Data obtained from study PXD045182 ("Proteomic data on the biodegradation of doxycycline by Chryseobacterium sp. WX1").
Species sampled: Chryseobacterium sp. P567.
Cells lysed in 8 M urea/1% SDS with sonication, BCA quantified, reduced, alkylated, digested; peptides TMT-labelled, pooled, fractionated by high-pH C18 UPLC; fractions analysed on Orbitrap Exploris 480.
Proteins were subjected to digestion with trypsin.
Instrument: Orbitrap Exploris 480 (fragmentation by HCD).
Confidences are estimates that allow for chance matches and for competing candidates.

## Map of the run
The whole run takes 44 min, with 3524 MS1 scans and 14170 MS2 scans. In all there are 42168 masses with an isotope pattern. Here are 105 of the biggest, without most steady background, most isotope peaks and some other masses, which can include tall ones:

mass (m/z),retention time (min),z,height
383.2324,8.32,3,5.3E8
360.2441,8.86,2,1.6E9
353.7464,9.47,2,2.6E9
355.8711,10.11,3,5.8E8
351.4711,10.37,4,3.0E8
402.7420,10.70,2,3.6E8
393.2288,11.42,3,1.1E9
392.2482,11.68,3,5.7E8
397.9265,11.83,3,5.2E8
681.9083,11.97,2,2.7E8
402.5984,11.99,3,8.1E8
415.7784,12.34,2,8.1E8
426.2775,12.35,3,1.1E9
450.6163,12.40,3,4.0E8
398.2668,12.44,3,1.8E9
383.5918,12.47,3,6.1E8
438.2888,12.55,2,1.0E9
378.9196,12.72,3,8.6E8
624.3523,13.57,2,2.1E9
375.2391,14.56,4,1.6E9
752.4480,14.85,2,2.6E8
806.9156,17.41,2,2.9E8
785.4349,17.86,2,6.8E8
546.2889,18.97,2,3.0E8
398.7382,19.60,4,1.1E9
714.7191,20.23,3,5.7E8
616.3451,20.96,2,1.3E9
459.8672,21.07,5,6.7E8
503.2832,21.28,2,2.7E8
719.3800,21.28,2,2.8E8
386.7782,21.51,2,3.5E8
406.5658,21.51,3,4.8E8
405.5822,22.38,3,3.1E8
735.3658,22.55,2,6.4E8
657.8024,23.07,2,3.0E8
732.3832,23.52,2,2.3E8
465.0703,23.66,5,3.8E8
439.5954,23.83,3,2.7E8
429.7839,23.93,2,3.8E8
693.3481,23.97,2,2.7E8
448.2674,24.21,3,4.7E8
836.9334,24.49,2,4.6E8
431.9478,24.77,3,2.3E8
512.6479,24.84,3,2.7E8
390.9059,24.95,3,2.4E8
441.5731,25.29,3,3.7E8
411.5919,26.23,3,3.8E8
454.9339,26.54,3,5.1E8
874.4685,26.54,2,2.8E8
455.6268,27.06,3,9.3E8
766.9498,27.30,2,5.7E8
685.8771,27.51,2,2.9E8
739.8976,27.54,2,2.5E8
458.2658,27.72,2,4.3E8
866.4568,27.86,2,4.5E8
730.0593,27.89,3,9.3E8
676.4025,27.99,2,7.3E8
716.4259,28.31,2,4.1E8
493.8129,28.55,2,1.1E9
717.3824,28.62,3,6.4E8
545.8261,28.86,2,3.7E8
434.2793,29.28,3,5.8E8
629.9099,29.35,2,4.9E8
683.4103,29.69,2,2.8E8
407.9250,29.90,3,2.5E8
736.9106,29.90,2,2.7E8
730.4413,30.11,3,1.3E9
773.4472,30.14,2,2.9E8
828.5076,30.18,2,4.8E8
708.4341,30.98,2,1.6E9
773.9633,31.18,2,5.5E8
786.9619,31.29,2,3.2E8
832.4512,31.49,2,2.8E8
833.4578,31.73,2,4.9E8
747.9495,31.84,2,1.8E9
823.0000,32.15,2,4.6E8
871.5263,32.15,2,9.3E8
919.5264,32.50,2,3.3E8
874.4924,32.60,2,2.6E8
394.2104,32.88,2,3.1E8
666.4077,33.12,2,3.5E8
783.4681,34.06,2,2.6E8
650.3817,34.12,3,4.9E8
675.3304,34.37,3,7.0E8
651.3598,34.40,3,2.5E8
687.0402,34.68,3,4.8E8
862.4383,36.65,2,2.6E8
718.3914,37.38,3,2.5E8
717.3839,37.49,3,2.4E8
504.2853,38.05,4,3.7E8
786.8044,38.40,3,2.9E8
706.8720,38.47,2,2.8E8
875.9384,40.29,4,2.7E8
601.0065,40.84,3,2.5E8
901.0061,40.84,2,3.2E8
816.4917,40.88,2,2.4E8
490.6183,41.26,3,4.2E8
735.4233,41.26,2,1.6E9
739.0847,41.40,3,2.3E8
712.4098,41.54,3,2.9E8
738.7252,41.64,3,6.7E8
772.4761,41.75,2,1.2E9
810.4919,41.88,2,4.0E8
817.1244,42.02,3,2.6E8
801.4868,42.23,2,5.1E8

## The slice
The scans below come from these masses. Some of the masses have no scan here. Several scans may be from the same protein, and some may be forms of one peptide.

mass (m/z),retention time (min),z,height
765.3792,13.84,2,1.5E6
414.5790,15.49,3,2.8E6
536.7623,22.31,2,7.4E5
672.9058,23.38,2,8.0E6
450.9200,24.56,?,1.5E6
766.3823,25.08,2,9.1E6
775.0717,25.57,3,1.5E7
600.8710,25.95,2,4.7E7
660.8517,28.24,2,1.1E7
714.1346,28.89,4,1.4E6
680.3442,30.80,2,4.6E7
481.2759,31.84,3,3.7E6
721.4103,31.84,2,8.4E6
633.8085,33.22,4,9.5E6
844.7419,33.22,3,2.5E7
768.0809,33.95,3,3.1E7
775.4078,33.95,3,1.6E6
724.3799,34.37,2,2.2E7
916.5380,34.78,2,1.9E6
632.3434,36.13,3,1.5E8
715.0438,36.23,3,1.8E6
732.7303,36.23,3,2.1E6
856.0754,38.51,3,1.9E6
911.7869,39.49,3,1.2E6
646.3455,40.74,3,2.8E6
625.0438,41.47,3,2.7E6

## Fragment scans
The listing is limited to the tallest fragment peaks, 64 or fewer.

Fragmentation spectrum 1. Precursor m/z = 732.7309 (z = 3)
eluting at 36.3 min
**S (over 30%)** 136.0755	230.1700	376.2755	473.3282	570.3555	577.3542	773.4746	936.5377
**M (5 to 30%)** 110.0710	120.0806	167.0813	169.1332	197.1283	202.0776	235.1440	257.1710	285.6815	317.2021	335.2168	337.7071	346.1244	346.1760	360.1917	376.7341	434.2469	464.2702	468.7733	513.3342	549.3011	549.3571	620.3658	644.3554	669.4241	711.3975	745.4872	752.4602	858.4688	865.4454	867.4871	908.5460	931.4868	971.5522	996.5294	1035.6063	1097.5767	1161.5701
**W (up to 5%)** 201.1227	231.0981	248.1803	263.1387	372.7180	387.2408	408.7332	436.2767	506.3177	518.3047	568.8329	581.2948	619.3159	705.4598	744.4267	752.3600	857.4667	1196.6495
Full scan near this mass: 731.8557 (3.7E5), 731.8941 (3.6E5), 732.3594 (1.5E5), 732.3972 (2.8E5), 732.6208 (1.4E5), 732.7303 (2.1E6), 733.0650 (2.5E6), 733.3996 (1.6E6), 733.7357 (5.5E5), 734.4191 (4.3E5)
Proposed peptides: unknown

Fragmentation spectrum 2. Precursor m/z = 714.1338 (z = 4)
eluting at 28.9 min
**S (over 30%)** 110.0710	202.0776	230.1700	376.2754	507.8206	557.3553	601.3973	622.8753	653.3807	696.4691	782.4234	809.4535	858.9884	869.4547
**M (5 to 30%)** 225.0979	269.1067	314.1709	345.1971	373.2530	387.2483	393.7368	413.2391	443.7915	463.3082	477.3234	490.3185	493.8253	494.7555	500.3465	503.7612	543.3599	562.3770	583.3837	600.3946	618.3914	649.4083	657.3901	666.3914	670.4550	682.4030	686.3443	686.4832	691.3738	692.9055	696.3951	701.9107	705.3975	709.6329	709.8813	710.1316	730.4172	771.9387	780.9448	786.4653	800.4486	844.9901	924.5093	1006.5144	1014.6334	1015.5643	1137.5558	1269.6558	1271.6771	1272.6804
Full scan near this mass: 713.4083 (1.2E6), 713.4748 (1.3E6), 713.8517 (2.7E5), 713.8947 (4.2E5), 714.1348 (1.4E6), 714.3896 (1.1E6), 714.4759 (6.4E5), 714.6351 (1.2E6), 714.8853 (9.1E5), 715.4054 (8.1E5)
Proposed peptides:
1. [TMT6plex]-K[TMT6plex]GEIQVMSAGTGVMHSEYNK[TMT6plex]: 99%
From: Pirin family protein (EU348_09400, A0A411DLZ6, Chryseobacterium indologenes)
Assignments: y1 +K[TMT6plex] at 376.2754, y2 +N at 490.3185, y3 +Y at 653.3807, y4 +E at 782.4234, y5 +S at 869.4547, y6 +H at 1006.5144, y6(2+) at 503.7612, y7 +M at 1137.5558, b3(2+) +[TMT6plex]-K[TMT6plex]GE at 387.2483, b4(2+) +I at 443.7915, b5 +Q at 1014.6334, b5(2+) at 507.8206, b6(2+) +V at 557.3553, b7(2+) +M at 622.8753, b8(2+) +S at 666.3914, b9(2+) +A at 701.9107, b10(2+) +G at 730.4172, b11(2+) +T at 780.9448, b12(2+) +G at 809.4535, b13(2+) +V at 858.9884, b14(2+) +M at 924.5093, b16(3+) +HS at 691.3738, y6-18(2+) at 494.7555, b8-18(2+) at 657.3901, b9-18(2+) at 692.9055, b11-18(2+) at 771.9387, b12-18(2+) at 800.4486, p-18(4+) at 709.6329, p-17(4+) at 709.8813, HS internal at 225.0979, MH internal at 269.1067, imm(H) at 110.0710, intact tag at 230.1700, p-17(4+) M+1 at 710.1316

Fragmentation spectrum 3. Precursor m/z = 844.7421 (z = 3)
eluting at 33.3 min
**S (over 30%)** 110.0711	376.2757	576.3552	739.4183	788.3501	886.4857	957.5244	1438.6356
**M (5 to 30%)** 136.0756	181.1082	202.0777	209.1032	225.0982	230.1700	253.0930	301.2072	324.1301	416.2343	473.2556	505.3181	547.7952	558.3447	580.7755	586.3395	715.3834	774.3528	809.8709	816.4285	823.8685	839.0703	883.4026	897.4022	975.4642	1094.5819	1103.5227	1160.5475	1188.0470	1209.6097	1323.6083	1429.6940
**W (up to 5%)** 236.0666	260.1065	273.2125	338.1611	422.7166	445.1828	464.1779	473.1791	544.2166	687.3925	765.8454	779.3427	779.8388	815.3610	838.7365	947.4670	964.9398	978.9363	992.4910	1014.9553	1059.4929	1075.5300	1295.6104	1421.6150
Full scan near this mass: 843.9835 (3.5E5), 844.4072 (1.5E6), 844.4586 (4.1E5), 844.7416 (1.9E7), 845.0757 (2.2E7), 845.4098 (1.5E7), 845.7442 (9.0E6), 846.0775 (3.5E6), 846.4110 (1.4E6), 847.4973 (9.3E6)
Proposed peptides:
1. [TMT6plex]-ADGIEEMQGYDHAFYAEK[TMT6plex]: 99%
From: oligopeptidase A (EU348_05325, A0A411DJW3, Chryseobacterium indologenes)
Assignments: y1 +K[TMT6plex] at 376.2757, y2 +E at 505.3181, y3 +A at 576.3552, y4 +Y at 739.4183, y5 +F at 886.4857, y6 +A at 957.5244, y7 +H at 1094.5819, y7(2+) at 547.7952, y8 +D at 1209.6097, y10 +GY at 1429.6940, b1 +[TMT6plex]-A at 301.2072, b2 +D at 416.2343, b3 +G at 473.2556, b4 +I at 586.3395, b5 +E at 715.3834, b7 +EM at 975.4642, b8 +Q at 1103.5227, b9 +G at 1160.5475, b10 +Y at 1323.6083, b11 +D at 1438.6356, b12(2+) +H at 788.3501, b13(2+) +A at 823.8685, b14(2+) +F at 897.4022, b15(2+) +Y at 978.9363, y3-18 at 558.3447, y14-18(2+) at 964.9398, b11-17 at 1421.6150, b12-18(2+) at 779.3427, b12-17(2+) at 779.8388, b13-17(2+) at 815.3610, a1 at 273.2125, a7 at 947.4670, a8 at 1075.5300, a10 at 1295.6104, p-18(3+) at 838.7365, p-17(3+) at 839.0703, HA-28 internal at 181.1082, HA internal at 209.1032, DH-28 internal at 225.0982, DH internal at 253.0930, MQ internal at 260.1065, DHA internal at 324.1301, QGYD internal at 464.1779, GYDH internal at 473.1791, imm(H) at 110.0711, imm(Y) at 136.0756, intact tag at 230.1700

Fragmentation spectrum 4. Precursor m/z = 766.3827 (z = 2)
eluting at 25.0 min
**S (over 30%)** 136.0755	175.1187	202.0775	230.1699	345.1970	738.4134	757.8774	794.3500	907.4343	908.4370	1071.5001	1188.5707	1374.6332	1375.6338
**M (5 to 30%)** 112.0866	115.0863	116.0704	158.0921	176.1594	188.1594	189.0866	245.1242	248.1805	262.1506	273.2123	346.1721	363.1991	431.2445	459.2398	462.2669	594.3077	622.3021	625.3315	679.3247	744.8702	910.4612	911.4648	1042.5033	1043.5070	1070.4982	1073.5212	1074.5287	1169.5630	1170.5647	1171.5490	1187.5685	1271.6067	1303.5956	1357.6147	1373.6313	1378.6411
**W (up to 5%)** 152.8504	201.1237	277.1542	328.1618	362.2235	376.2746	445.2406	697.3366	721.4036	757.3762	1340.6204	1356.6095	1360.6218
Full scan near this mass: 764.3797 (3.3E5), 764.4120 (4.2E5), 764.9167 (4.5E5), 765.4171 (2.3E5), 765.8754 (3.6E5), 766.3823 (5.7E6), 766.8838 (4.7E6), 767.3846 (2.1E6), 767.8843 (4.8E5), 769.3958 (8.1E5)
Proposed peptides:
1. [TMT6plex]-DNYGDLYVTSR: 99%
From: YncE family protein (EU348_12570, A0A411DNP5, Chryseobacterium indologenes)
Assignments: y1 +R at 175.1187, y2 +S at 262.1506, y3 +T at 363.1991, y4 +V at 462.2669, y5 +Y at 625.3315, y6 +L at 738.4134, y8 +GD at 910.4612, y9 +Y at 1073.5212, y10 +N at 1187.5685, b1 +[TMT6plex]-D at 345.1970, b2 +N at 459.2398, b3 +Y at 622.3021, b4 +G at 679.3247, b5 +D at 794.3500, b6 +L at 907.4343, b7 +Y at 1070.4982, b8 +V at 1169.5630, y1-17 at 158.0921, y2-17 at 245.1242, y3-17 at 346.1721, y4-17 at 445.2406, b10-17 at 1340.6204, a2 at 431.2445, a3 at 594.3077, a7 at 1042.5033, p-18(2+) at 757.3762, TS internal at 189.0866, VT internal at 201.1237, LY internal at 277.1542, imm(R-17) at 112.0866, imm(Y) at 136.0755, intact tag at 230.1699, b6 M+1 at 908.4370

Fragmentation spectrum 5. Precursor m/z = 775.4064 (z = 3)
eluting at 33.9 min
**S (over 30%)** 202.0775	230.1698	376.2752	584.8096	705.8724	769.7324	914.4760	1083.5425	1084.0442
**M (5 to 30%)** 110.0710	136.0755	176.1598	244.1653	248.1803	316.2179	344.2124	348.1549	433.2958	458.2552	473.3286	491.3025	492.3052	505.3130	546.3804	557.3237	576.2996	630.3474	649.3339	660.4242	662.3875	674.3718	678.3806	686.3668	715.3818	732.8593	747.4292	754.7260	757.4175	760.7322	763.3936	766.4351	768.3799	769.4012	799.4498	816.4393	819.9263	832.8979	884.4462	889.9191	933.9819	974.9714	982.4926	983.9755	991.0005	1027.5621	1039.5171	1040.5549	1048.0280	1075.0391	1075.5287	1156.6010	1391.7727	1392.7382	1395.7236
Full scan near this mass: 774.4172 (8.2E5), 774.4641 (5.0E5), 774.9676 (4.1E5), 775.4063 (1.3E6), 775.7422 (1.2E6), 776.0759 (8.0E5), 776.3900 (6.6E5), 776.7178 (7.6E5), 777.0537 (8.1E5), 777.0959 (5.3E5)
Proposed peptides: no peptide assigned

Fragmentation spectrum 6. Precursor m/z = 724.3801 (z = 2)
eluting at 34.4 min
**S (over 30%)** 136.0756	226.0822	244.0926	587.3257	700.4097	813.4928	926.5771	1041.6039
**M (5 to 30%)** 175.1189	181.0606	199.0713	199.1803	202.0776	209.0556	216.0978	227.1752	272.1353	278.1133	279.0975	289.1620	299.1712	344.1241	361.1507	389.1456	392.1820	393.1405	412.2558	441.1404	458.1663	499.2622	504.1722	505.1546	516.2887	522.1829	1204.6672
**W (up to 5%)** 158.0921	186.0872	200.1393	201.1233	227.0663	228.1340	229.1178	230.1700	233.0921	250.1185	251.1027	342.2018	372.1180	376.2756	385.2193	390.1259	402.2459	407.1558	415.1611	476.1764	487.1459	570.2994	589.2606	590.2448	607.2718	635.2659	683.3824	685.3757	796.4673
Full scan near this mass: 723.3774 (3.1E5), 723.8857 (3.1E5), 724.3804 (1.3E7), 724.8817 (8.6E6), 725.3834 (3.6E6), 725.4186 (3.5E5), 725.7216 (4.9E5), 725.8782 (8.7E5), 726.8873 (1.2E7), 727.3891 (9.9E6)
Proposed peptides:
1. ENYDIILANINR: 99%
From: Ribosomal protein L11 methyltransferase (prmA, A0A411DR38, Chryseobacterium indologenes)
Assignments: y1 +R at 175.1189, y2 +N at 289.1620, y3 +I at 402.2459, y4 +N at 516.2887, y5 +A at 587.3257, y6 +L at 700.4097, y7 +I at 813.4928, y8 +I at 926.5771, y9 +D at 1041.6039, y10 +Y at 1204.6672, b2 +EN at 244.0926, b3 +Y at 407.1558, b4 +D at 522.1829, b5 +I at 635.2659, y1-17 at 158.0921, y2-17 at 272.1353, y3-17 at 385.2193, y4-17 at 499.2622, y5-17 at 570.2994, y6-17 at 683.3824, y7-17 at 796.4673, b2-18 at 226.0822, b2-17 at 227.0663, b3-18 at 389.1456, b3-17 at 390.1259, b4-18 at 504.1722, b4-17 at 505.1546, a2 at 216.0978, a5 at 607.2718, AN internal at 186.0872, II-28 internal at 199.1803, NI-28 internal at 200.1393, DI-28 internal at 201.1233, II internal at 227.1752, NI internal at 228.1340, DI internal at 229.1178, NY-28 internal at 250.1185, YD-28 internal at 251.1027, NY internal at 278.1133, YD internal at 279.0975, LAN internal at 299.1712, DII internal at 342.2018, YDI internal at 392.1820, NYD internal at 393.1405, ILAN internal at 412.2558, imm(Y) at 136.0756

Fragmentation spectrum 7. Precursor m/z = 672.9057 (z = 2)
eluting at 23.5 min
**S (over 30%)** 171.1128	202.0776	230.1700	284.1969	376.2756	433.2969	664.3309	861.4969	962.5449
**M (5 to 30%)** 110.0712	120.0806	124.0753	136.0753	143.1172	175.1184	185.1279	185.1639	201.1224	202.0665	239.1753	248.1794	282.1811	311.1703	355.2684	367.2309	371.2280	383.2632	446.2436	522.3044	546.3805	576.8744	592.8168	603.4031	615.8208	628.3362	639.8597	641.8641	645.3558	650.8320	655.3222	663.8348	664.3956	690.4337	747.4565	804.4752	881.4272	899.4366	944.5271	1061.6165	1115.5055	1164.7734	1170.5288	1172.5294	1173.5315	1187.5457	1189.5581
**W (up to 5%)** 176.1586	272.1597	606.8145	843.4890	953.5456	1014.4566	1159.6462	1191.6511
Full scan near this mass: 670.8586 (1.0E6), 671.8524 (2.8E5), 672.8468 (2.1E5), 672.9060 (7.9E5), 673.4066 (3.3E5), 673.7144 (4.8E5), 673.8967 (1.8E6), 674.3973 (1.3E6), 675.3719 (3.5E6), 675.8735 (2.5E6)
Proposed peptides:
1. VAIVTGGGSGLGK[TMT6plex]: 99%
From: SDR family oxidoreductase (EU348_19915, A0A411DSG8, Chryseobacterium indologenes)
Assignments: y1 +K[TMT6plex] at 376.2756, y2 +G at 433.2969, y3 +L at 546.3805, y4 +G at 603.4031, y5 +S at 690.4337, y6 +G at 747.4565, y7 +G at 804.4752, y8 +G at 861.4969, y9 +T at 962.5449, y10 +V at 1061.6165, b2 +VA at 171.1128, b3 +I at 284.1969, b4 +V at 383.2632, y8-18 at 843.4890, y9-18 at 944.5271, y10-18(2+) at 522.3044, a2 at 143.1172, a4 at 355.2684, p-17(2+) at 664.3956, AI internal at 185.1279, VT internal at 201.1224, IVTG internal at 371.2280, intact tag at 230.1700

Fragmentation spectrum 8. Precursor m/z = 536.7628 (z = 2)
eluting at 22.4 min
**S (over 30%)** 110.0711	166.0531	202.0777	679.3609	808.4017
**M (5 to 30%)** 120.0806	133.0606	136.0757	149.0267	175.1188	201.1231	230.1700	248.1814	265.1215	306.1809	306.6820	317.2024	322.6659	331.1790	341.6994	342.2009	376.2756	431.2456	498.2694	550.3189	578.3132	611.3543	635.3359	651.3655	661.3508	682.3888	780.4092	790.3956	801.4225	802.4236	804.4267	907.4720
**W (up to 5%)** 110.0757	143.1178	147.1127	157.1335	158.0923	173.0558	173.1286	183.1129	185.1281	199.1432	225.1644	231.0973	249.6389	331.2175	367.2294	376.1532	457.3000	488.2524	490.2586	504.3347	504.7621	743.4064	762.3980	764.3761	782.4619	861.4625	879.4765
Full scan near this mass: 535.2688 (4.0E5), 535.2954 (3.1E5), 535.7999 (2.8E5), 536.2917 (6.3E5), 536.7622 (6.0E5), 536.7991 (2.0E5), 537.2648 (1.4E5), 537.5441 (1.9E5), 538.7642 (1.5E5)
Proposed peptides:
1. [TMT6plex]-SNFTEVM[Oxidation]: 99%
From: Citrate synthase (EG352_17360, A0A1Z3W7E1, Chryseobacterium indologenes)
Assignments: y1 +M[Oxidation] at 166.0531, y2 +V at 265.1215, b1 +[TMT6plex]-S at 317.2024, b2 +N at 431.2456, b3 +F at 578.3132, b4 +T at 679.3609, b5 +E at 808.4017, b6 +V at 907.4720, y2-64 at 201.1231, y3-18 at 376.1532, b4-18 at 661.3508, b5-18 at 790.3956, a3 at 550.3189, a4 at 651.3655, a5 at 780.4092, a6 at 879.4765, p-64(2+) at 504.7621, TE internal at 231.0973, imm(F) at 120.0806, intact tag at 230.1700

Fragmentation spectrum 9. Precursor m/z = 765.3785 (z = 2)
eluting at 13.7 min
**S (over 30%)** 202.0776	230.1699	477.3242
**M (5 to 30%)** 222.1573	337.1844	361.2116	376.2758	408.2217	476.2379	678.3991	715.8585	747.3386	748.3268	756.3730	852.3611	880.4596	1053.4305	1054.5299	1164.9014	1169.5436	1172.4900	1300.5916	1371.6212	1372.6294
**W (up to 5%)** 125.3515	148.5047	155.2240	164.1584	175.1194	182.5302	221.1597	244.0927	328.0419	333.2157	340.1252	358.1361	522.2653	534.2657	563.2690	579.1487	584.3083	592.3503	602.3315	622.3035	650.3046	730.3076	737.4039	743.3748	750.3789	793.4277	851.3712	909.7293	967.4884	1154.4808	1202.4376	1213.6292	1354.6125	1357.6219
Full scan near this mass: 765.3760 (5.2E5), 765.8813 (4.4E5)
Proposed peptides:
1. [TMT6plex]-MDSSSN[Deamidated]SNTK[TMT6plex]: 60%
2. [TMT6plex]-MDSSSNSN[Deamidated]TK[TMT6plex]: 40%
From: LUD domain-containing protein (EU348_17700, A0A411DRC5, Chryseobacterium indologenes)
Assignments (best match): y1 +K[TMT6plex] at 376.2758, y2 +T at 477.3242, y4 +SN at 678.3991, y5 +N[Deamidated] at 793.4277, y6 +S at 880.4596, y7 +S at 967.4884, y8 +S at 1054.5299, y9 +D at 1169.5436, b1 +[TMT6plex]-M at 361.2116, b2 +D at 476.2379, b3 +S at 563.2690, b4 +S at 650.3046, b6 +SN[Deamidated] at 852.3611, b8 +SN at 1053.4305, b9 +T at 1154.4808, a1 at 333.2157, a4 at 622.3035, p-18(2+) at 756.3730, intact tag at 230.1699

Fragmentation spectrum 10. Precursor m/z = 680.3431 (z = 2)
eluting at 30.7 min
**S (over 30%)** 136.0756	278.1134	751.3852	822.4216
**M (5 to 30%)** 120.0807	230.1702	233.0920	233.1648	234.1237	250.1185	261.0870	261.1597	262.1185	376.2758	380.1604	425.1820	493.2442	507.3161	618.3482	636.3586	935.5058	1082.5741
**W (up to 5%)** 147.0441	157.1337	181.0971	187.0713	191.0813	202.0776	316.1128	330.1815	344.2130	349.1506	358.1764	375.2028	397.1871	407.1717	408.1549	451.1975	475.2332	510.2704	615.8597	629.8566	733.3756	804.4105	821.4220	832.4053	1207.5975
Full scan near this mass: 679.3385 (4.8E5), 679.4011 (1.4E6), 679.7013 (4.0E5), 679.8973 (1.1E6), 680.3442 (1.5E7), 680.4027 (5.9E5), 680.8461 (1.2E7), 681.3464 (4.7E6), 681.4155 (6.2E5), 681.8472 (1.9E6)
Proposed peptides:
1. YNFIADEMK[TMT6plex]: 99%
From: Citrate synthase (EG352_17360, A0A1Z3W7E1, Chryseobacterium indologenes)
Assignments: y1 +K[TMT6plex] at 376.2758, y2 +M at 507.3161, y3 +E at 636.3586, y4 +D at 751.3852, y5 +A at 822.4216, y6 +I at 935.5058, y7 +F at 1082.5741, b2 +YN at 278.1134, b3 +F at 425.1820, y3-18 at 618.3482, y4-18 at 733.3756, y5-18 at 804.4105, b2-17 at 261.0870, b3-18 at 407.1717, b3-17 at 408.1549, a2 at 250.1185, a3 at 397.1871, AD internal at 187.0713, FI-28 internal at 233.1648, NF-28 internal at 234.1237, FI internal at 261.1597, NF internal at 262.1185, ADE internal at 316.1128, NFI internal at 375.2028, imm(F) at 120.0807, imm(Y) at 136.0756, intact tag at 230.1702

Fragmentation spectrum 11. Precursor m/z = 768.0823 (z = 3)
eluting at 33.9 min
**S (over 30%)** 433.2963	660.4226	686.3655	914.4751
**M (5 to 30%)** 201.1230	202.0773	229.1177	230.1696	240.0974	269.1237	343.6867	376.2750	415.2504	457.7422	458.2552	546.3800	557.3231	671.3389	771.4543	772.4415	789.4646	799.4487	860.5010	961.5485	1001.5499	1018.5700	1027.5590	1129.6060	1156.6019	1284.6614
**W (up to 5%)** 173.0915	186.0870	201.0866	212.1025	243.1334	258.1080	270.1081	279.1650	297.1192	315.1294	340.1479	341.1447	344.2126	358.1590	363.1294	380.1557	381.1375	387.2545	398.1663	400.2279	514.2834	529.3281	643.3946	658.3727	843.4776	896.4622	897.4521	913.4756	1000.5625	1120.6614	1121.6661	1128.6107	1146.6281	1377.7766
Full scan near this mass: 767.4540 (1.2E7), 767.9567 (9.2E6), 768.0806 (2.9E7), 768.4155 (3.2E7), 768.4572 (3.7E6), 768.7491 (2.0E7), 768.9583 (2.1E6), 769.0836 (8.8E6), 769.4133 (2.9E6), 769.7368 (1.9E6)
Proposed peptides:
1. [TMT6plex]-NNVELDIEQGTAENLGK[TMT6plex]: 99%
From: Ribosomal protein L11 methyltransferase (prmA, A0A411DR38, Chryseobacterium indologenes)
Assignments: y1 +K[TMT6plex] at 376.2750, y2 +G at 433.2963, y3 +L at 546.3800, y4 +N at 660.4226, y5 +E at 789.4646, y6 +A at 860.5010, y7 +T at 961.5485, y8 +G at 1018.5700, y9 +Q at 1146.6281, b1 +[TMT6plex]-N at 344.2126, b2 +N at 458.2552, b3 +V at 557.3231, b4 +E at 686.3655, b5 +L at 799.4487, b6 +D at 914.4751, b7 +I at 1027.5590, b8 +E at 1156.6019, b9 +Q at 1284.6614, y4-17 at 643.3946, y5-18 at 771.4543, y5-17 at 772.4415, y6-17 at 843.4776, y8-18 at 1000.5625, y8-17 at 1001.5499, y9-18 at 1128.6107, y9-17 at 1129.6060, b6-18 at 896.4622, b6-17 at 897.4521, a3 at 529.3281, a4 at 658.3727, TA internal at 173.0915, QG internal at 186.0870, AE internal at 201.0866, VE-28 internal at 201.1230, VE internal at 229.1177, EQ-18 internal at 240.0974, EL internal at 243.1334, EQ internal at 258.1080, EQG-18 internal at 297.1192, EQG internal at 315.1294, ELD-18 internal at 340.1479, ELD internal at 358.1590, intact tag at 230.1696

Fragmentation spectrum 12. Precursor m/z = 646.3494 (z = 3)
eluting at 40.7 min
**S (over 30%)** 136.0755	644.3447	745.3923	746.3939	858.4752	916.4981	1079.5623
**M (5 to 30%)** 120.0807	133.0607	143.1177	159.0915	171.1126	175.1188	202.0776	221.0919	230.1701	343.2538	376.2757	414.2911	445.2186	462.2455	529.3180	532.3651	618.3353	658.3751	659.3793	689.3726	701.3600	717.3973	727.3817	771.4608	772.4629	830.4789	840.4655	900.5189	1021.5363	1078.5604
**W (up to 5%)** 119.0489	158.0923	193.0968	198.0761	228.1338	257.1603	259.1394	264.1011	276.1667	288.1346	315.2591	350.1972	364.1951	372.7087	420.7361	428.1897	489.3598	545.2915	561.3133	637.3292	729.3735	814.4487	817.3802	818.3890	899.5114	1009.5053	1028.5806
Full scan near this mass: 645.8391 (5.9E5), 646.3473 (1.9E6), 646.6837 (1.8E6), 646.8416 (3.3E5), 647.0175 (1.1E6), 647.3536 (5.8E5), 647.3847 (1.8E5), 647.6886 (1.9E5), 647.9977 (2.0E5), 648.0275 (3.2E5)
Proposed peptides:
1. [TMT6plex]-IAN[Deamidated]DTIYGLGAGVWTR: 99%
From: Aldehyde dehydrogenase (EG352_09525, A0AAD0YZX3, Chryseobacterium indologenes)
Assignments: y1 +R at 175.1188, y2 +T at 276.1667, y3 +W at 462.2455, y4 +V at 561.3133, y5 +G at 618.3353, y6 +A at 689.3726, y7 +G at 746.3939, y9 +GL at 916.4981, y10 +Y at 1079.5623, b1 +[TMT6plex]-I at 343.2538, b2 +A at 414.2911, b3 +N[Deamidated] at 529.3180, b4 +D at 644.3447, b5 +T at 745.3923, b6 +I at 858.4752, b7 +Y at 1021.5363, b8 +G at 1078.5604, y1-17 at 158.0923, y2-17 at 259.1394, y3-17 at 445.2186, y7-17 at 729.3735, b5-18 at 727.3817, b6-18 at 840.4655, a1 at 315.2591, a5 at 717.3973, a6 at 830.4789, GL-28 internal at 143.1177, GL internal at 171.1126, YG-28 internal at 193.0968, YG internal at 221.0919, GLG internal at 228.1338, WT internal at 288.1346, imm(Y) at 136.0755, imm(W) at 159.0915, intact tag at 230.1701

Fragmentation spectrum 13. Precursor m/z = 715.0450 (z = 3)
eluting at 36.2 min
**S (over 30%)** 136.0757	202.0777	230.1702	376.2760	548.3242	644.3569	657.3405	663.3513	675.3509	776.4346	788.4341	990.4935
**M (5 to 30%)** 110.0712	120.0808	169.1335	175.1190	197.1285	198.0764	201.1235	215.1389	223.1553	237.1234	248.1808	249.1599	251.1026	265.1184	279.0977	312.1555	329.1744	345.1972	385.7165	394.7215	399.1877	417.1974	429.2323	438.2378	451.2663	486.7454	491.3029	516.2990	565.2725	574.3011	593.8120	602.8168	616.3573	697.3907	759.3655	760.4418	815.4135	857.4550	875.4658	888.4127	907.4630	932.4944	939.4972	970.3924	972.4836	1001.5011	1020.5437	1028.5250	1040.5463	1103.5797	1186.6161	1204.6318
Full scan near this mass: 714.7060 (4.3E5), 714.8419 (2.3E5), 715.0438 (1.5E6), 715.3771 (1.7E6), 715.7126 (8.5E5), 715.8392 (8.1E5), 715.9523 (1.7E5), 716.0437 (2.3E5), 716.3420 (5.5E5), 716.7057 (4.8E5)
Proposed peptides:
1. [TMT6plex]-N[Deamidated]TGATISDITYLDGDK[TMT6plex]: 50%
2. [TMT6plex]-N[Deamidated]TGATLSDITYLDGDK[TMT6plex]: 50%
From: Citrate synthase (EG352_17360, A0A1Z3W7E1, Chryseobacterium indologenes)
Assignments (best match): y1 +K[TMT6plex] at 376.2760, y2 +D at 491.3029, y3 +G at 548.3242, y4 +D at 663.3513, y5 +L at 776.4346, y6 +Y at 939.4972, y7 +T at 1040.5463, b1 +[TMT6plex]-N[Deamidated] at 345.1972, b4 +TGA at 574.3011, b5 +T at 675.3509, b6 +I at 788.4341, b7 +S at 875.4658, b8 +D at 990.4935, b9 +I at 1103.5797, b10 +T at 1204.6318, b5-18 at 657.3405, b7-18 at 857.4550, b8-18 at 972.4836, b10-18 at 1186.6161, a6 at 760.4418, TI-18 internal at 197.1285, IS internal at 201.1235, TI internal at 215.1389, TY-28 internal at 237.1234, TY internal at 265.1184, TISD internal at 417.1974, ISDI internal at 429.2323, imm(Y) at 136.0757, intact tag at 230.1702

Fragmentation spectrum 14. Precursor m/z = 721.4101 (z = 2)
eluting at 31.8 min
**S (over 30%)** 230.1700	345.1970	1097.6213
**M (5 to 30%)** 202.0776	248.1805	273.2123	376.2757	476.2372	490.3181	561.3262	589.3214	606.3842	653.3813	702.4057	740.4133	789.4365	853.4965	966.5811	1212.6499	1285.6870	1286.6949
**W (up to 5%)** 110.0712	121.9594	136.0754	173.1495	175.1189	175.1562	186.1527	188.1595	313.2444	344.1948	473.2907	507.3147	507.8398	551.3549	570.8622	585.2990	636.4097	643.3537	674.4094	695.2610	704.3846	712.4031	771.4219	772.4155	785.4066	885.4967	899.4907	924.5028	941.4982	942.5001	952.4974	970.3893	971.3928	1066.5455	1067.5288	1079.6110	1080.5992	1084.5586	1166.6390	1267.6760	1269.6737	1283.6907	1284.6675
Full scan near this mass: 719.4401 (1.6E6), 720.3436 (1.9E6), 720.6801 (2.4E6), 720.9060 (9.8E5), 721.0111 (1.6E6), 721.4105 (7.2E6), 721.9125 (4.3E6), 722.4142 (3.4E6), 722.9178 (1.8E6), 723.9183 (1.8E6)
Proposed peptides:
1. [TMT6plex]-N[Deamidated]MLISYNK[TMT6plex]: 99%
From: Aldehyde dehydrogenase (EG352_09525, A0AAD0YZX3, Chryseobacterium indologenes)
Assignments: y1 +K[TMT6plex] at 376.2757, y2 +N at 490.3181, y3 +Y at 653.3813, y4 +S at 740.4133, y5 +I at 853.4965, y6 +L at 966.5811, y7 +M at 1097.6213, b1 +[TMT6plex]-N[Deamidated] at 345.1970, b2 +M at 476.2372, b3 +L at 589.3214, b4 +I at 702.4057, b5 +S at 789.4365, b6 +Y at 952.4974, b7 +N at 1066.5455, y2-17 at 473.2907, y7-18 at 1079.6110, y7-17 at 1080.5992, b5-18 at 771.4219, b5-17 at 772.4155, a3 at 561.3262, a4 at 674.4094, a6 at 924.5028, p-18(2+) at 712.4031, imm(Y) at 136.0754, intact tag at 230.1700

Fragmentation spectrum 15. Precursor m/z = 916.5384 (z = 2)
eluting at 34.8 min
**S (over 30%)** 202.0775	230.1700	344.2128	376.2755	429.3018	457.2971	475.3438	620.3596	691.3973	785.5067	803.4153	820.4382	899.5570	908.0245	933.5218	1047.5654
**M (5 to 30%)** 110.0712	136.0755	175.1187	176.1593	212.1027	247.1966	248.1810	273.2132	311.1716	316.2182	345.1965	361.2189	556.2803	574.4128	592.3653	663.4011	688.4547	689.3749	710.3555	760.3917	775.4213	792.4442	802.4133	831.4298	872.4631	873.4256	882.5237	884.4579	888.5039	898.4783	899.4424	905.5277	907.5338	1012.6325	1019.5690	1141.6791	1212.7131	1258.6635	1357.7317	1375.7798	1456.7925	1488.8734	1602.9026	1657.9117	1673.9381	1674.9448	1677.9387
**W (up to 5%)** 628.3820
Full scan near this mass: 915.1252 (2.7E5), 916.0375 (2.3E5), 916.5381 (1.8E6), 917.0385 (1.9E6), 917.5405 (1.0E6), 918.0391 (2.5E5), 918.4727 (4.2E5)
Proposed peptides:
1. [TMT6plex]-NIYAEINPNVVK[TMT6plex]: 99%
From: YncE family protein (EU348_12570, A0A411DNP5, Chryseobacterium indologenes)
Assignments: y1 +K[TMT6plex] at 376.2755, y2 +V at 475.3438, y3 +V at 574.4128, y4 +N at 688.4547, y5 +P at 785.5067, y6 +N at 899.5570, y7 +I at 1012.6325, y8 +E at 1141.6791, y9 +A at 1212.7131, y10 +Y at 1375.7798, y11 +I at 1488.8734, b1 +[TMT6plex]-N at 344.2128, b2 +I at 457.2971, b3 +Y at 620.3596, b4 +A at 691.3973, b5 +E at 820.4382, b6 +I at 933.5218, b7 +N at 1047.5654, b9 +PN at 1258.6635, b10 +V at 1357.7317, b11 +V at 1456.7925, y6-17 at 882.5237, b5-17 at 803.4153, a1 at 316.2182, a2 at 429.3018, a3 at 592.3653, a4 at 663.4011, a5 at 792.4442, a6 at 905.5277, a7 at 1019.5690, p-18(2+) at 907.5338, p-17(2+) at 908.0245, NP internal at 212.1027, PNV internal at 311.1716, imm(Y) at 136.0755, intact tag at 230.1700

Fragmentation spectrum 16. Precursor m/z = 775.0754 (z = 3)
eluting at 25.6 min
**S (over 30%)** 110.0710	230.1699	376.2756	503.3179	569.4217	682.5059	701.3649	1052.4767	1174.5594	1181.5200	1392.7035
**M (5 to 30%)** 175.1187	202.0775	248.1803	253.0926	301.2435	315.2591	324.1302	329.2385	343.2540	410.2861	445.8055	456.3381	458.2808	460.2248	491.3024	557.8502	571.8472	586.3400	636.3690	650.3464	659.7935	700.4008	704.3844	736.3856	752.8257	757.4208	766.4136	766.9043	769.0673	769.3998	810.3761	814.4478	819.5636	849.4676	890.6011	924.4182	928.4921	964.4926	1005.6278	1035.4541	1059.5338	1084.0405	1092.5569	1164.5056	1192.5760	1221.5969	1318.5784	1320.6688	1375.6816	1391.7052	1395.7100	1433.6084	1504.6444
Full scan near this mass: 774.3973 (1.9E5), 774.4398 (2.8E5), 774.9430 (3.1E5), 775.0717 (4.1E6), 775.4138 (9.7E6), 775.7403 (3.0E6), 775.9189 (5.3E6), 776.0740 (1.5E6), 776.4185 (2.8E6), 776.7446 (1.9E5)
Proposed peptides:
1. [TMT6plex]-LLILHADHEQNC[Carbamidomethyl]STSTVR: 99%
From: Citrate synthase (EG352_17360, A0A1Z3W7E1, Chryseobacterium indologenes)
Assignments: y1 +R at 175.1187, y6 at 650.3464, y7 +C[Carbamidomethyl] at 810.3761, y8 +N at 924.4182, y9 +Q at 1052.4767, y10 +E at 1181.5200, y11 +H at 1318.5784, y11(2+) at 659.7935, y12 +D at 1433.6084, y13 +A at 1504.6444, y13(2+) at 752.8257, b1 +[TMT6plex]-L at 343.2540, b2 +L at 456.3381, b3 +I at 569.4217, b4 +L at 682.5059, b5 +H at 819.5636, b5(2+) at 410.2861, b6 +A at 890.6011, b6(2+) at 445.8055, b7 +D at 1005.6278, b7(2+) at 503.3179, b8(2+) +H at 571.8472, b9(2+) +E at 636.3690, b10(2+) +Q at 700.4008, b11(2+) +N at 757.4208, y9-17 at 1035.4541, a1 at 315.2591, p-18(3+) at 769.0673, p-17(3+) at 769.3998, DH internal at 253.0926, HAD internal at 324.1302, imm(H) at 110.0710, intact tag at 230.1699

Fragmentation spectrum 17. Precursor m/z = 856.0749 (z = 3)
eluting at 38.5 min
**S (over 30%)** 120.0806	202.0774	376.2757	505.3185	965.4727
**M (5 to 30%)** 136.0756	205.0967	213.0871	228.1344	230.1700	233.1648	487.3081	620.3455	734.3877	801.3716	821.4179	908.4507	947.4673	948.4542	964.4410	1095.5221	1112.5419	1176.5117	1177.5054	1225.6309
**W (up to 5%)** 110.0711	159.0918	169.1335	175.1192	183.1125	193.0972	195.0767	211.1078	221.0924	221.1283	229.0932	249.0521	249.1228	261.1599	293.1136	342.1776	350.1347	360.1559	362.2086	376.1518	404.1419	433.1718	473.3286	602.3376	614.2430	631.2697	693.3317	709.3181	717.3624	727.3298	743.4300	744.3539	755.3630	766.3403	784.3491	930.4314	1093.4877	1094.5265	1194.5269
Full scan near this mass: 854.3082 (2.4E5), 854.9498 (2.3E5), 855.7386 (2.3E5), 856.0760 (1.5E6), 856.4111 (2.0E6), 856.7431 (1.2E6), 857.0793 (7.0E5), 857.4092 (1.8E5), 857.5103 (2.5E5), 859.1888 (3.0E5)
Proposed peptides:
1. LNNSSDLGYETFLFGSSNDEK[TMT6plex]: 99%
From: Uncharacterized protein (EU348_16545, A0A411DQR7, Chryseobacterium indologenes)
Assignments: y1 +K[TMT6plex] at 376.2757, y2 +E at 505.3185, y3 +D at 620.3455, y4 +N at 734.3877, y5 +S at 821.4179, y6 +S at 908.4507, y7 +G at 965.4727, y8 +F at 1112.5419, y9 +L at 1225.6309, b2 +LN at 228.1344, b3 +N at 342.1776, b6 +SSD at 631.2697, b7 +L at 744.3539, b8 +G at 801.3716, b9 +Y at 964.4410, b10 +E at 1093.4877, b11 +T at 1194.5269, y2-18 at 487.3081, y3-18 at 602.3376, y4-17 at 717.3624, y7-18 at 947.4673, y7-17 at 948.4542, y8-18 at 1094.5265, y8-17 at 1095.5221, b2-17 at 211.1078, b6-17 at 614.2430, b7-17 at 727.3298, b8-17 at 784.3491, b11-18 at 1176.5117, b11-17 at 1177.5054, GY-28 internal at 193.0972, FG internal at 205.0967, GY internal at 221.0924, TF-28 internal at 221.1283, NN internal at 229.0932, FL-28 internal at 233.1648, TF internal at 249.1228, FL internal at 261.1599, YE internal at 293.1136, GYE internal at 350.1347, TFL internal at 362.2086, NSSD internal at 404.1419, imm(F) at 120.0806, imm(Y) at 136.0756, intact tag at 230.1700

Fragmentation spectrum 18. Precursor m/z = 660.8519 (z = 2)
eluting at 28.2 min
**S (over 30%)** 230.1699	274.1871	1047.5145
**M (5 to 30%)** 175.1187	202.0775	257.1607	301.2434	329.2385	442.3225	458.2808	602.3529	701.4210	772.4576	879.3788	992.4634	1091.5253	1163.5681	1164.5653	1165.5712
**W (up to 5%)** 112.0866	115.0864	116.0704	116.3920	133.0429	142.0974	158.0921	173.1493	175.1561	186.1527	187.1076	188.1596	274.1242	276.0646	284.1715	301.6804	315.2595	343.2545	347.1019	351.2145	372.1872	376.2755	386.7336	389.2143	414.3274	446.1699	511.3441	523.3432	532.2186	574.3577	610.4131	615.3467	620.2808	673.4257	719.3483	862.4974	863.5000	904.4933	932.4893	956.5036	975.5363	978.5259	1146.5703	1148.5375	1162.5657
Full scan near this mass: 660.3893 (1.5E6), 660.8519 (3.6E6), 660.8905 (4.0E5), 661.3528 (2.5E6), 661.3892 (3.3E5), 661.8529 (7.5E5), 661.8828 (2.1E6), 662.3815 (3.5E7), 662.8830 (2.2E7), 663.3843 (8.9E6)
Proposed peptides:
1. [TMT6plex]-VLC[Carbamidomethyl]VAC[Carbamidomethyl]DVR: 99%
From: SDR family oxidoreductase (EU348_19915, A0A411DSG8, Chryseobacterium indologenes)
Assignments: y1 +R at 175.1187, y2 +V at 274.1871, y3 +D at 389.2143, y5 +AC[Carbamidomethyl] at 620.2808, y6 +V at 719.3483, y7 +C[Carbamidomethyl] at 879.3788, y8 +L at 992.4634, b1 +[TMT6plex]-V at 329.2385, b2 +L at 442.3225, b3 +C[Carbamidomethyl] at 602.3529, b4 +V at 701.4210, b5 +A at 772.4576, b6 +C[Carbamidomethyl] at 932.4893, b7 +D at 1047.5145, y1-17 at 158.0921, y2-17 at 257.1607, y3-17 at 372.1872, y4-17 at 532.2186, a1 at 301.2434, a2 at 414.3274, a3 at 574.3577, a4 at 673.4257, a6 at 904.4933, LC[Carbamidomethyl] internal at 274.1242, C[Carbamidomethyl]D internal at 276.0646, AC[Carbamidomethyl]D internal at 347.1019, VAC[Carbamidomethyl]D internal at 446.1699, imm(R-17) at 112.0866, imm(C(cam)) at 133.0429, intact tag at 230.1699

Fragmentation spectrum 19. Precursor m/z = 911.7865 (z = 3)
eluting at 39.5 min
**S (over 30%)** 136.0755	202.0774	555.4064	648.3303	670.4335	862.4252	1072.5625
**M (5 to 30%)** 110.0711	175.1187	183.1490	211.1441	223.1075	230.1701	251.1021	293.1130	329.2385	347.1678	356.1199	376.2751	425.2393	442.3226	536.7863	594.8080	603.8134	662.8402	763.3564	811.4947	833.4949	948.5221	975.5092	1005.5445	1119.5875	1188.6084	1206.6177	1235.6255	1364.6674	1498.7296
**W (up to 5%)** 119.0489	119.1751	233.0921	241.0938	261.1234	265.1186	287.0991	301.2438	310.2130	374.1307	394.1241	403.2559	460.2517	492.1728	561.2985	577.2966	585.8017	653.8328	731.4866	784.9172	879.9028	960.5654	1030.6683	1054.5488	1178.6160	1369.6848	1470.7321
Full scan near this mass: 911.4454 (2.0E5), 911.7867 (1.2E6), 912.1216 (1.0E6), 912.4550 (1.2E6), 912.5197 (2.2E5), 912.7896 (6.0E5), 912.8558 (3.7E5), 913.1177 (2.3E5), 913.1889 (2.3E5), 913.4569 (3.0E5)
Proposed peptides:
1. [TMT6plex]-VILN[Deamidated]YDGNSYEYPIVDSTIGDR: 99%
From: Citrate synthase (EG352_17360, A0A1Z3W7E1, Chryseobacterium indologenes)
Assignments: y1 +R at 175.1187, y3 +GD at 347.1678, y4 +I at 460.2517, y5 +T at 561.2985, y6 +S at 648.3303, y7 +D at 763.3564, y8 +V at 862.4252, y9 +I at 975.5092, y10 +P at 1072.5625, y10(2+) at 536.7863, y11 +Y at 1235.6255, y12 +E at 1364.6674, b1 +[TMT6plex]-V at 329.2385, b2 +I at 442.3226, b3 +L at 555.4064, b4 +N[Deamidated] at 670.4335, b5 +Y at 833.4949, b6 +D at 948.5221, b7 +G at 1005.5445, b8 +N at 1119.5875, b9 +S at 1206.6177, b10 +Y at 1369.6848, b11 +E at 1498.7296, y10-18 at 1054.5488, b9-18 at 1188.6084, a1 at 301.2438, a11 at 1470.7321, PI-28 internal at 183.1490, PI internal at 211.1441, SY-28 internal at 223.1075, SY-18 internal at 233.0921, SY internal at 251.1021, YP internal at 261.1234, YE-28 internal at 265.1186, DGN internal at 287.0991, YE internal at 293.1130, PIV internal at 310.2130, DGNS internal at 374.1307, N[Deamidated]YD internal at 394.1241, PIVD internal at 425.2393, imm(Y) at 136.0755, intact tag at 230.1701

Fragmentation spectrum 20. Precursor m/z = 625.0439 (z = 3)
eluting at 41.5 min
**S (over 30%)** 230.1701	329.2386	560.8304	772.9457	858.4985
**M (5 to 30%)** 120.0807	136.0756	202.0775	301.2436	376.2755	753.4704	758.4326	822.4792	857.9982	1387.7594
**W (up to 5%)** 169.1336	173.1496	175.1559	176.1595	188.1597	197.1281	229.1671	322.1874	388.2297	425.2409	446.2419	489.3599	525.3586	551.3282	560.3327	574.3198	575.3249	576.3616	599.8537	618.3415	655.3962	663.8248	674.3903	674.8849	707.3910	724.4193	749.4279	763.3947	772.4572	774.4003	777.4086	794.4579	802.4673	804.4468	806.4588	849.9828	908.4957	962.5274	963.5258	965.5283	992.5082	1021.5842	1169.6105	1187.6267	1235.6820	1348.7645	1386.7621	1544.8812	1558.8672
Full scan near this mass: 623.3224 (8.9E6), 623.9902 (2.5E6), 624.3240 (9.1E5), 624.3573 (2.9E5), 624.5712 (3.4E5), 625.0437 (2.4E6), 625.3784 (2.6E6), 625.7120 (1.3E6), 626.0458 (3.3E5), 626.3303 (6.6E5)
Proposed peptides:
1. [TMT6plex]-VPVIDVINPVAEK[TMT6plex] with a sodium ion in place of a proton (+21.982 Da); the site is not settled: 90%
From: Glutamate racemase (murI, A0A411DPF4, Chryseobacterium indologenes)
Assignments: y1 +K[TMT6plex] at 376.2755, y5 at 794.4579, y6 +N at 908.4957, y7 +I at 1021.5842, y8(2+) +V at 560.8304, y9 +D at 1235.6820, y9(2+) at 618.3415, y10 +I at 1348.7645, y10(2+) at 674.8849, y11(2+) +V at 724.4193, y12 +P at 1544.8812, y12(2+) at 772.9457, b1 +[TMT6plex]-V at 329.2386, b3 +PV at 525.3586, b5 +ID at 753.4704, y6-17(2+) at 446.2419, a1 at 301.2436, PV-28 internal at 169.1336, PV internal at 197.1281, PVID internal at 425.2409, intact tag at 230.1701

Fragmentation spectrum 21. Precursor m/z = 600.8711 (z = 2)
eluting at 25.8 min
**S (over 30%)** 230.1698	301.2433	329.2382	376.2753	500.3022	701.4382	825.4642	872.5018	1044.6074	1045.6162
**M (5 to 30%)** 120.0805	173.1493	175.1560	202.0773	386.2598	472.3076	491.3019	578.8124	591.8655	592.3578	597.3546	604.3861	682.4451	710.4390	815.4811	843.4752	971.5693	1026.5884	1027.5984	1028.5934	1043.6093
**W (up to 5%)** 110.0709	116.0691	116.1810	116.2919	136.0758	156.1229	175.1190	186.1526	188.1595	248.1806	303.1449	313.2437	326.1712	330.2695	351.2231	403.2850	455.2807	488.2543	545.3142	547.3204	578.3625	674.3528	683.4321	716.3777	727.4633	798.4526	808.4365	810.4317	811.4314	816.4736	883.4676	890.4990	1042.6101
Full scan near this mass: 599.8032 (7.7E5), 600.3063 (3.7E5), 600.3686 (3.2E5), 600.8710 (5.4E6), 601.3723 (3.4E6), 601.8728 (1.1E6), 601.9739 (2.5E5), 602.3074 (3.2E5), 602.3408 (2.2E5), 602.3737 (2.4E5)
Proposed peptides:
1. [TMT6plex]-VGNPLDK[TMT6plex]: 95%
From: Aldehyde dehydrogenase (EG352_09525, A0AAD0YZX3, Chryseobacterium indologenes)
Assignments: y1 +K[TMT6plex] at 376.2753, y2 +D at 491.3019, y3 +L at 604.3861, y4 +P at 701.4382, y4(2+) at 351.2231, y5 +N at 815.4811, y6 +G at 872.5018, b1 +[TMT6plex]-V at 329.2382, b2 +G at 386.2598, b3 +N at 500.3022, b4 +P at 597.3546, b5 +L at 710.4390, b6 +D at 825.4642, y4-18 at 683.4321, y5-17 at 798.4526, b6-17 at 808.4365, a1 at 301.2433, a3 at 472.3076, a5 at 682.4451, p-18(2+) at 591.8655, p-17(2+) at 592.3578, PLD internal at 326.1712, intact tag at 230.1698

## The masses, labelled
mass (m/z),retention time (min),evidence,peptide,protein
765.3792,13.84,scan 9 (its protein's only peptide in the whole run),[TMT6plex]-MDSSSN[Deamidated]SNTK[TMT6plex] (site uncertain),LUD domain-containing protein (A0A411DRC5) (rests on one peptide)
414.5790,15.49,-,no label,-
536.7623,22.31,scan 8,[TMT6plex]-SNFTEVM[Oxidation],Citrate synthase (A0A1Z3W7E1)
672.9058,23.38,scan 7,VAIVTGGGSGLGK[TMT6plex],SDR family oxidoreductase (A0A411DSG8)
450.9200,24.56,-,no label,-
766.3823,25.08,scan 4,[TMT6plex]-DNYGDLYVTSR,YncE family protein (A0A411DNP5)
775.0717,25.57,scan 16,[TMT6plex]-LLILHADHEQNC[Carbamidomethyl]STSTVR,Citrate synthase (A0A1Z3W7E1)
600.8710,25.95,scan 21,[TMT6plex]-VGNPLDK[TMT6plex],Aldehyde dehydrogenase (A0AAD0YZX3)
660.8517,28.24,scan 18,[TMT6plex]-VLC[Carbamidomethyl]VAC[Carbamidomethyl]DVR,SDR family oxidoreductase (A0A411DSG8)
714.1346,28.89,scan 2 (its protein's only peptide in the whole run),[TMT6plex]-K[TMT6plex]GEIQVMSAGTGVMHSEYNK[TMT6plex],Pirin family protein (A0A411DLZ6) (rests on one peptide)
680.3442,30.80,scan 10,YNFIADEMK[TMT6plex],Citrate synthase (A0A1Z3W7E1)
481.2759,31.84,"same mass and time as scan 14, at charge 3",[TMT6plex]-N[Deamidated]MLISYNK[TMT6plex],Aldehyde dehydrogenase (A0AAD0YZX3)
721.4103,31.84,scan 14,[TMT6plex]-N[Deamidated]MLISYNK[TMT6plex],Aldehyde dehydrogenase (A0AAD0YZX3)
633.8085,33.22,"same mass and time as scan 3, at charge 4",[TMT6plex]-ADGIEEMQGYDHAFYAEK[TMT6plex],oligopeptidase A (A0A411DJW3)
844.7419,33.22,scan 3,[TMT6plex]-ADGIEEMQGYDHAFYAEK[TMT6plex],oligopeptidase A (A0A411DJW3)
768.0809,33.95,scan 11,[TMT6plex]-NNVELDIEQGTAENLGK[TMT6plex],prmA
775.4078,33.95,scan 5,no label,-
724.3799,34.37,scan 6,ENYDIILANINR,prmA
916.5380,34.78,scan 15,[TMT6plex]-NIYAEINPNVVK[TMT6plex],YncE family protein (A0A411DNP5)
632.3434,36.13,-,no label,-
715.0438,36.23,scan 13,[TMT6plex]-N[Deamidated]TGATISDITYLDGDK[TMT6plex] (I or L uncertain),Citrate synthase (A0A1Z3W7E1)
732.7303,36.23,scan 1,no label,-
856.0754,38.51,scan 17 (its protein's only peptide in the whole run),LNNSSDLGYETFLFGSSNDEK[TMT6plex],Uncharacterized protein (A0A411DQR7) (rests on one peptide)
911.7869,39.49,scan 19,[TMT6plex]-VILN[Deamidated]YDGNSYEYPIVDSTIGDR,Citrate synthase (A0A1Z3W7E1)
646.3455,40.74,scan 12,[TMT6plex]-IAN[Deamidated]DTIYGLGAGVWTR,Aldehyde dehydrogenase (A0AAD0YZX3)
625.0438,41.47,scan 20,[TMT6plex]-VPVIDVINPVAEK[TMT6plex] with a sodium ion in place of a proton (+21.982 Da); the site is not settled,murI

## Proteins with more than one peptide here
- Scans 4 and 15: 2 peptides of YncE family protein (EU348_12570, A0A411DNP5, Chryseobacterium indologenes). These scans cover residues 72-83 and 231-241 of its 377 residues.
- Scans 6 and 11: 2 peptides of Ribosomal protein L11 methyltransferase (prmA, A0A411DR38, Chryseobacterium indologenes). These scans cover residues 187-215 of its 275 residues.
- Scans 7 and 18: 2 peptides of SDR family oxidoreductase (EU348_19915, A0A411DSG8, Chryseobacterium indologenes). These scans cover residues 18-30 and 68-76 of its 293 residues.
- Scans 8, 10, 13, 16 and 19: 5 peptides of Citrate synthase (EG352_17360, A0A1Z3W7E1, Chryseobacterium indologenes). These scans cover residues 6-27, 49-64, 81-87, 111-119 and 223-240 of its 428 residues.
- Scans 12, 14 and 21: 3 peptides of Aldehyde dehydrogenase (EG352_09525, A0AAD0YZX3, Chryseobacterium indologenes). These scans cover residues 333-339, 425-440 and 496-503 of its 509 residues.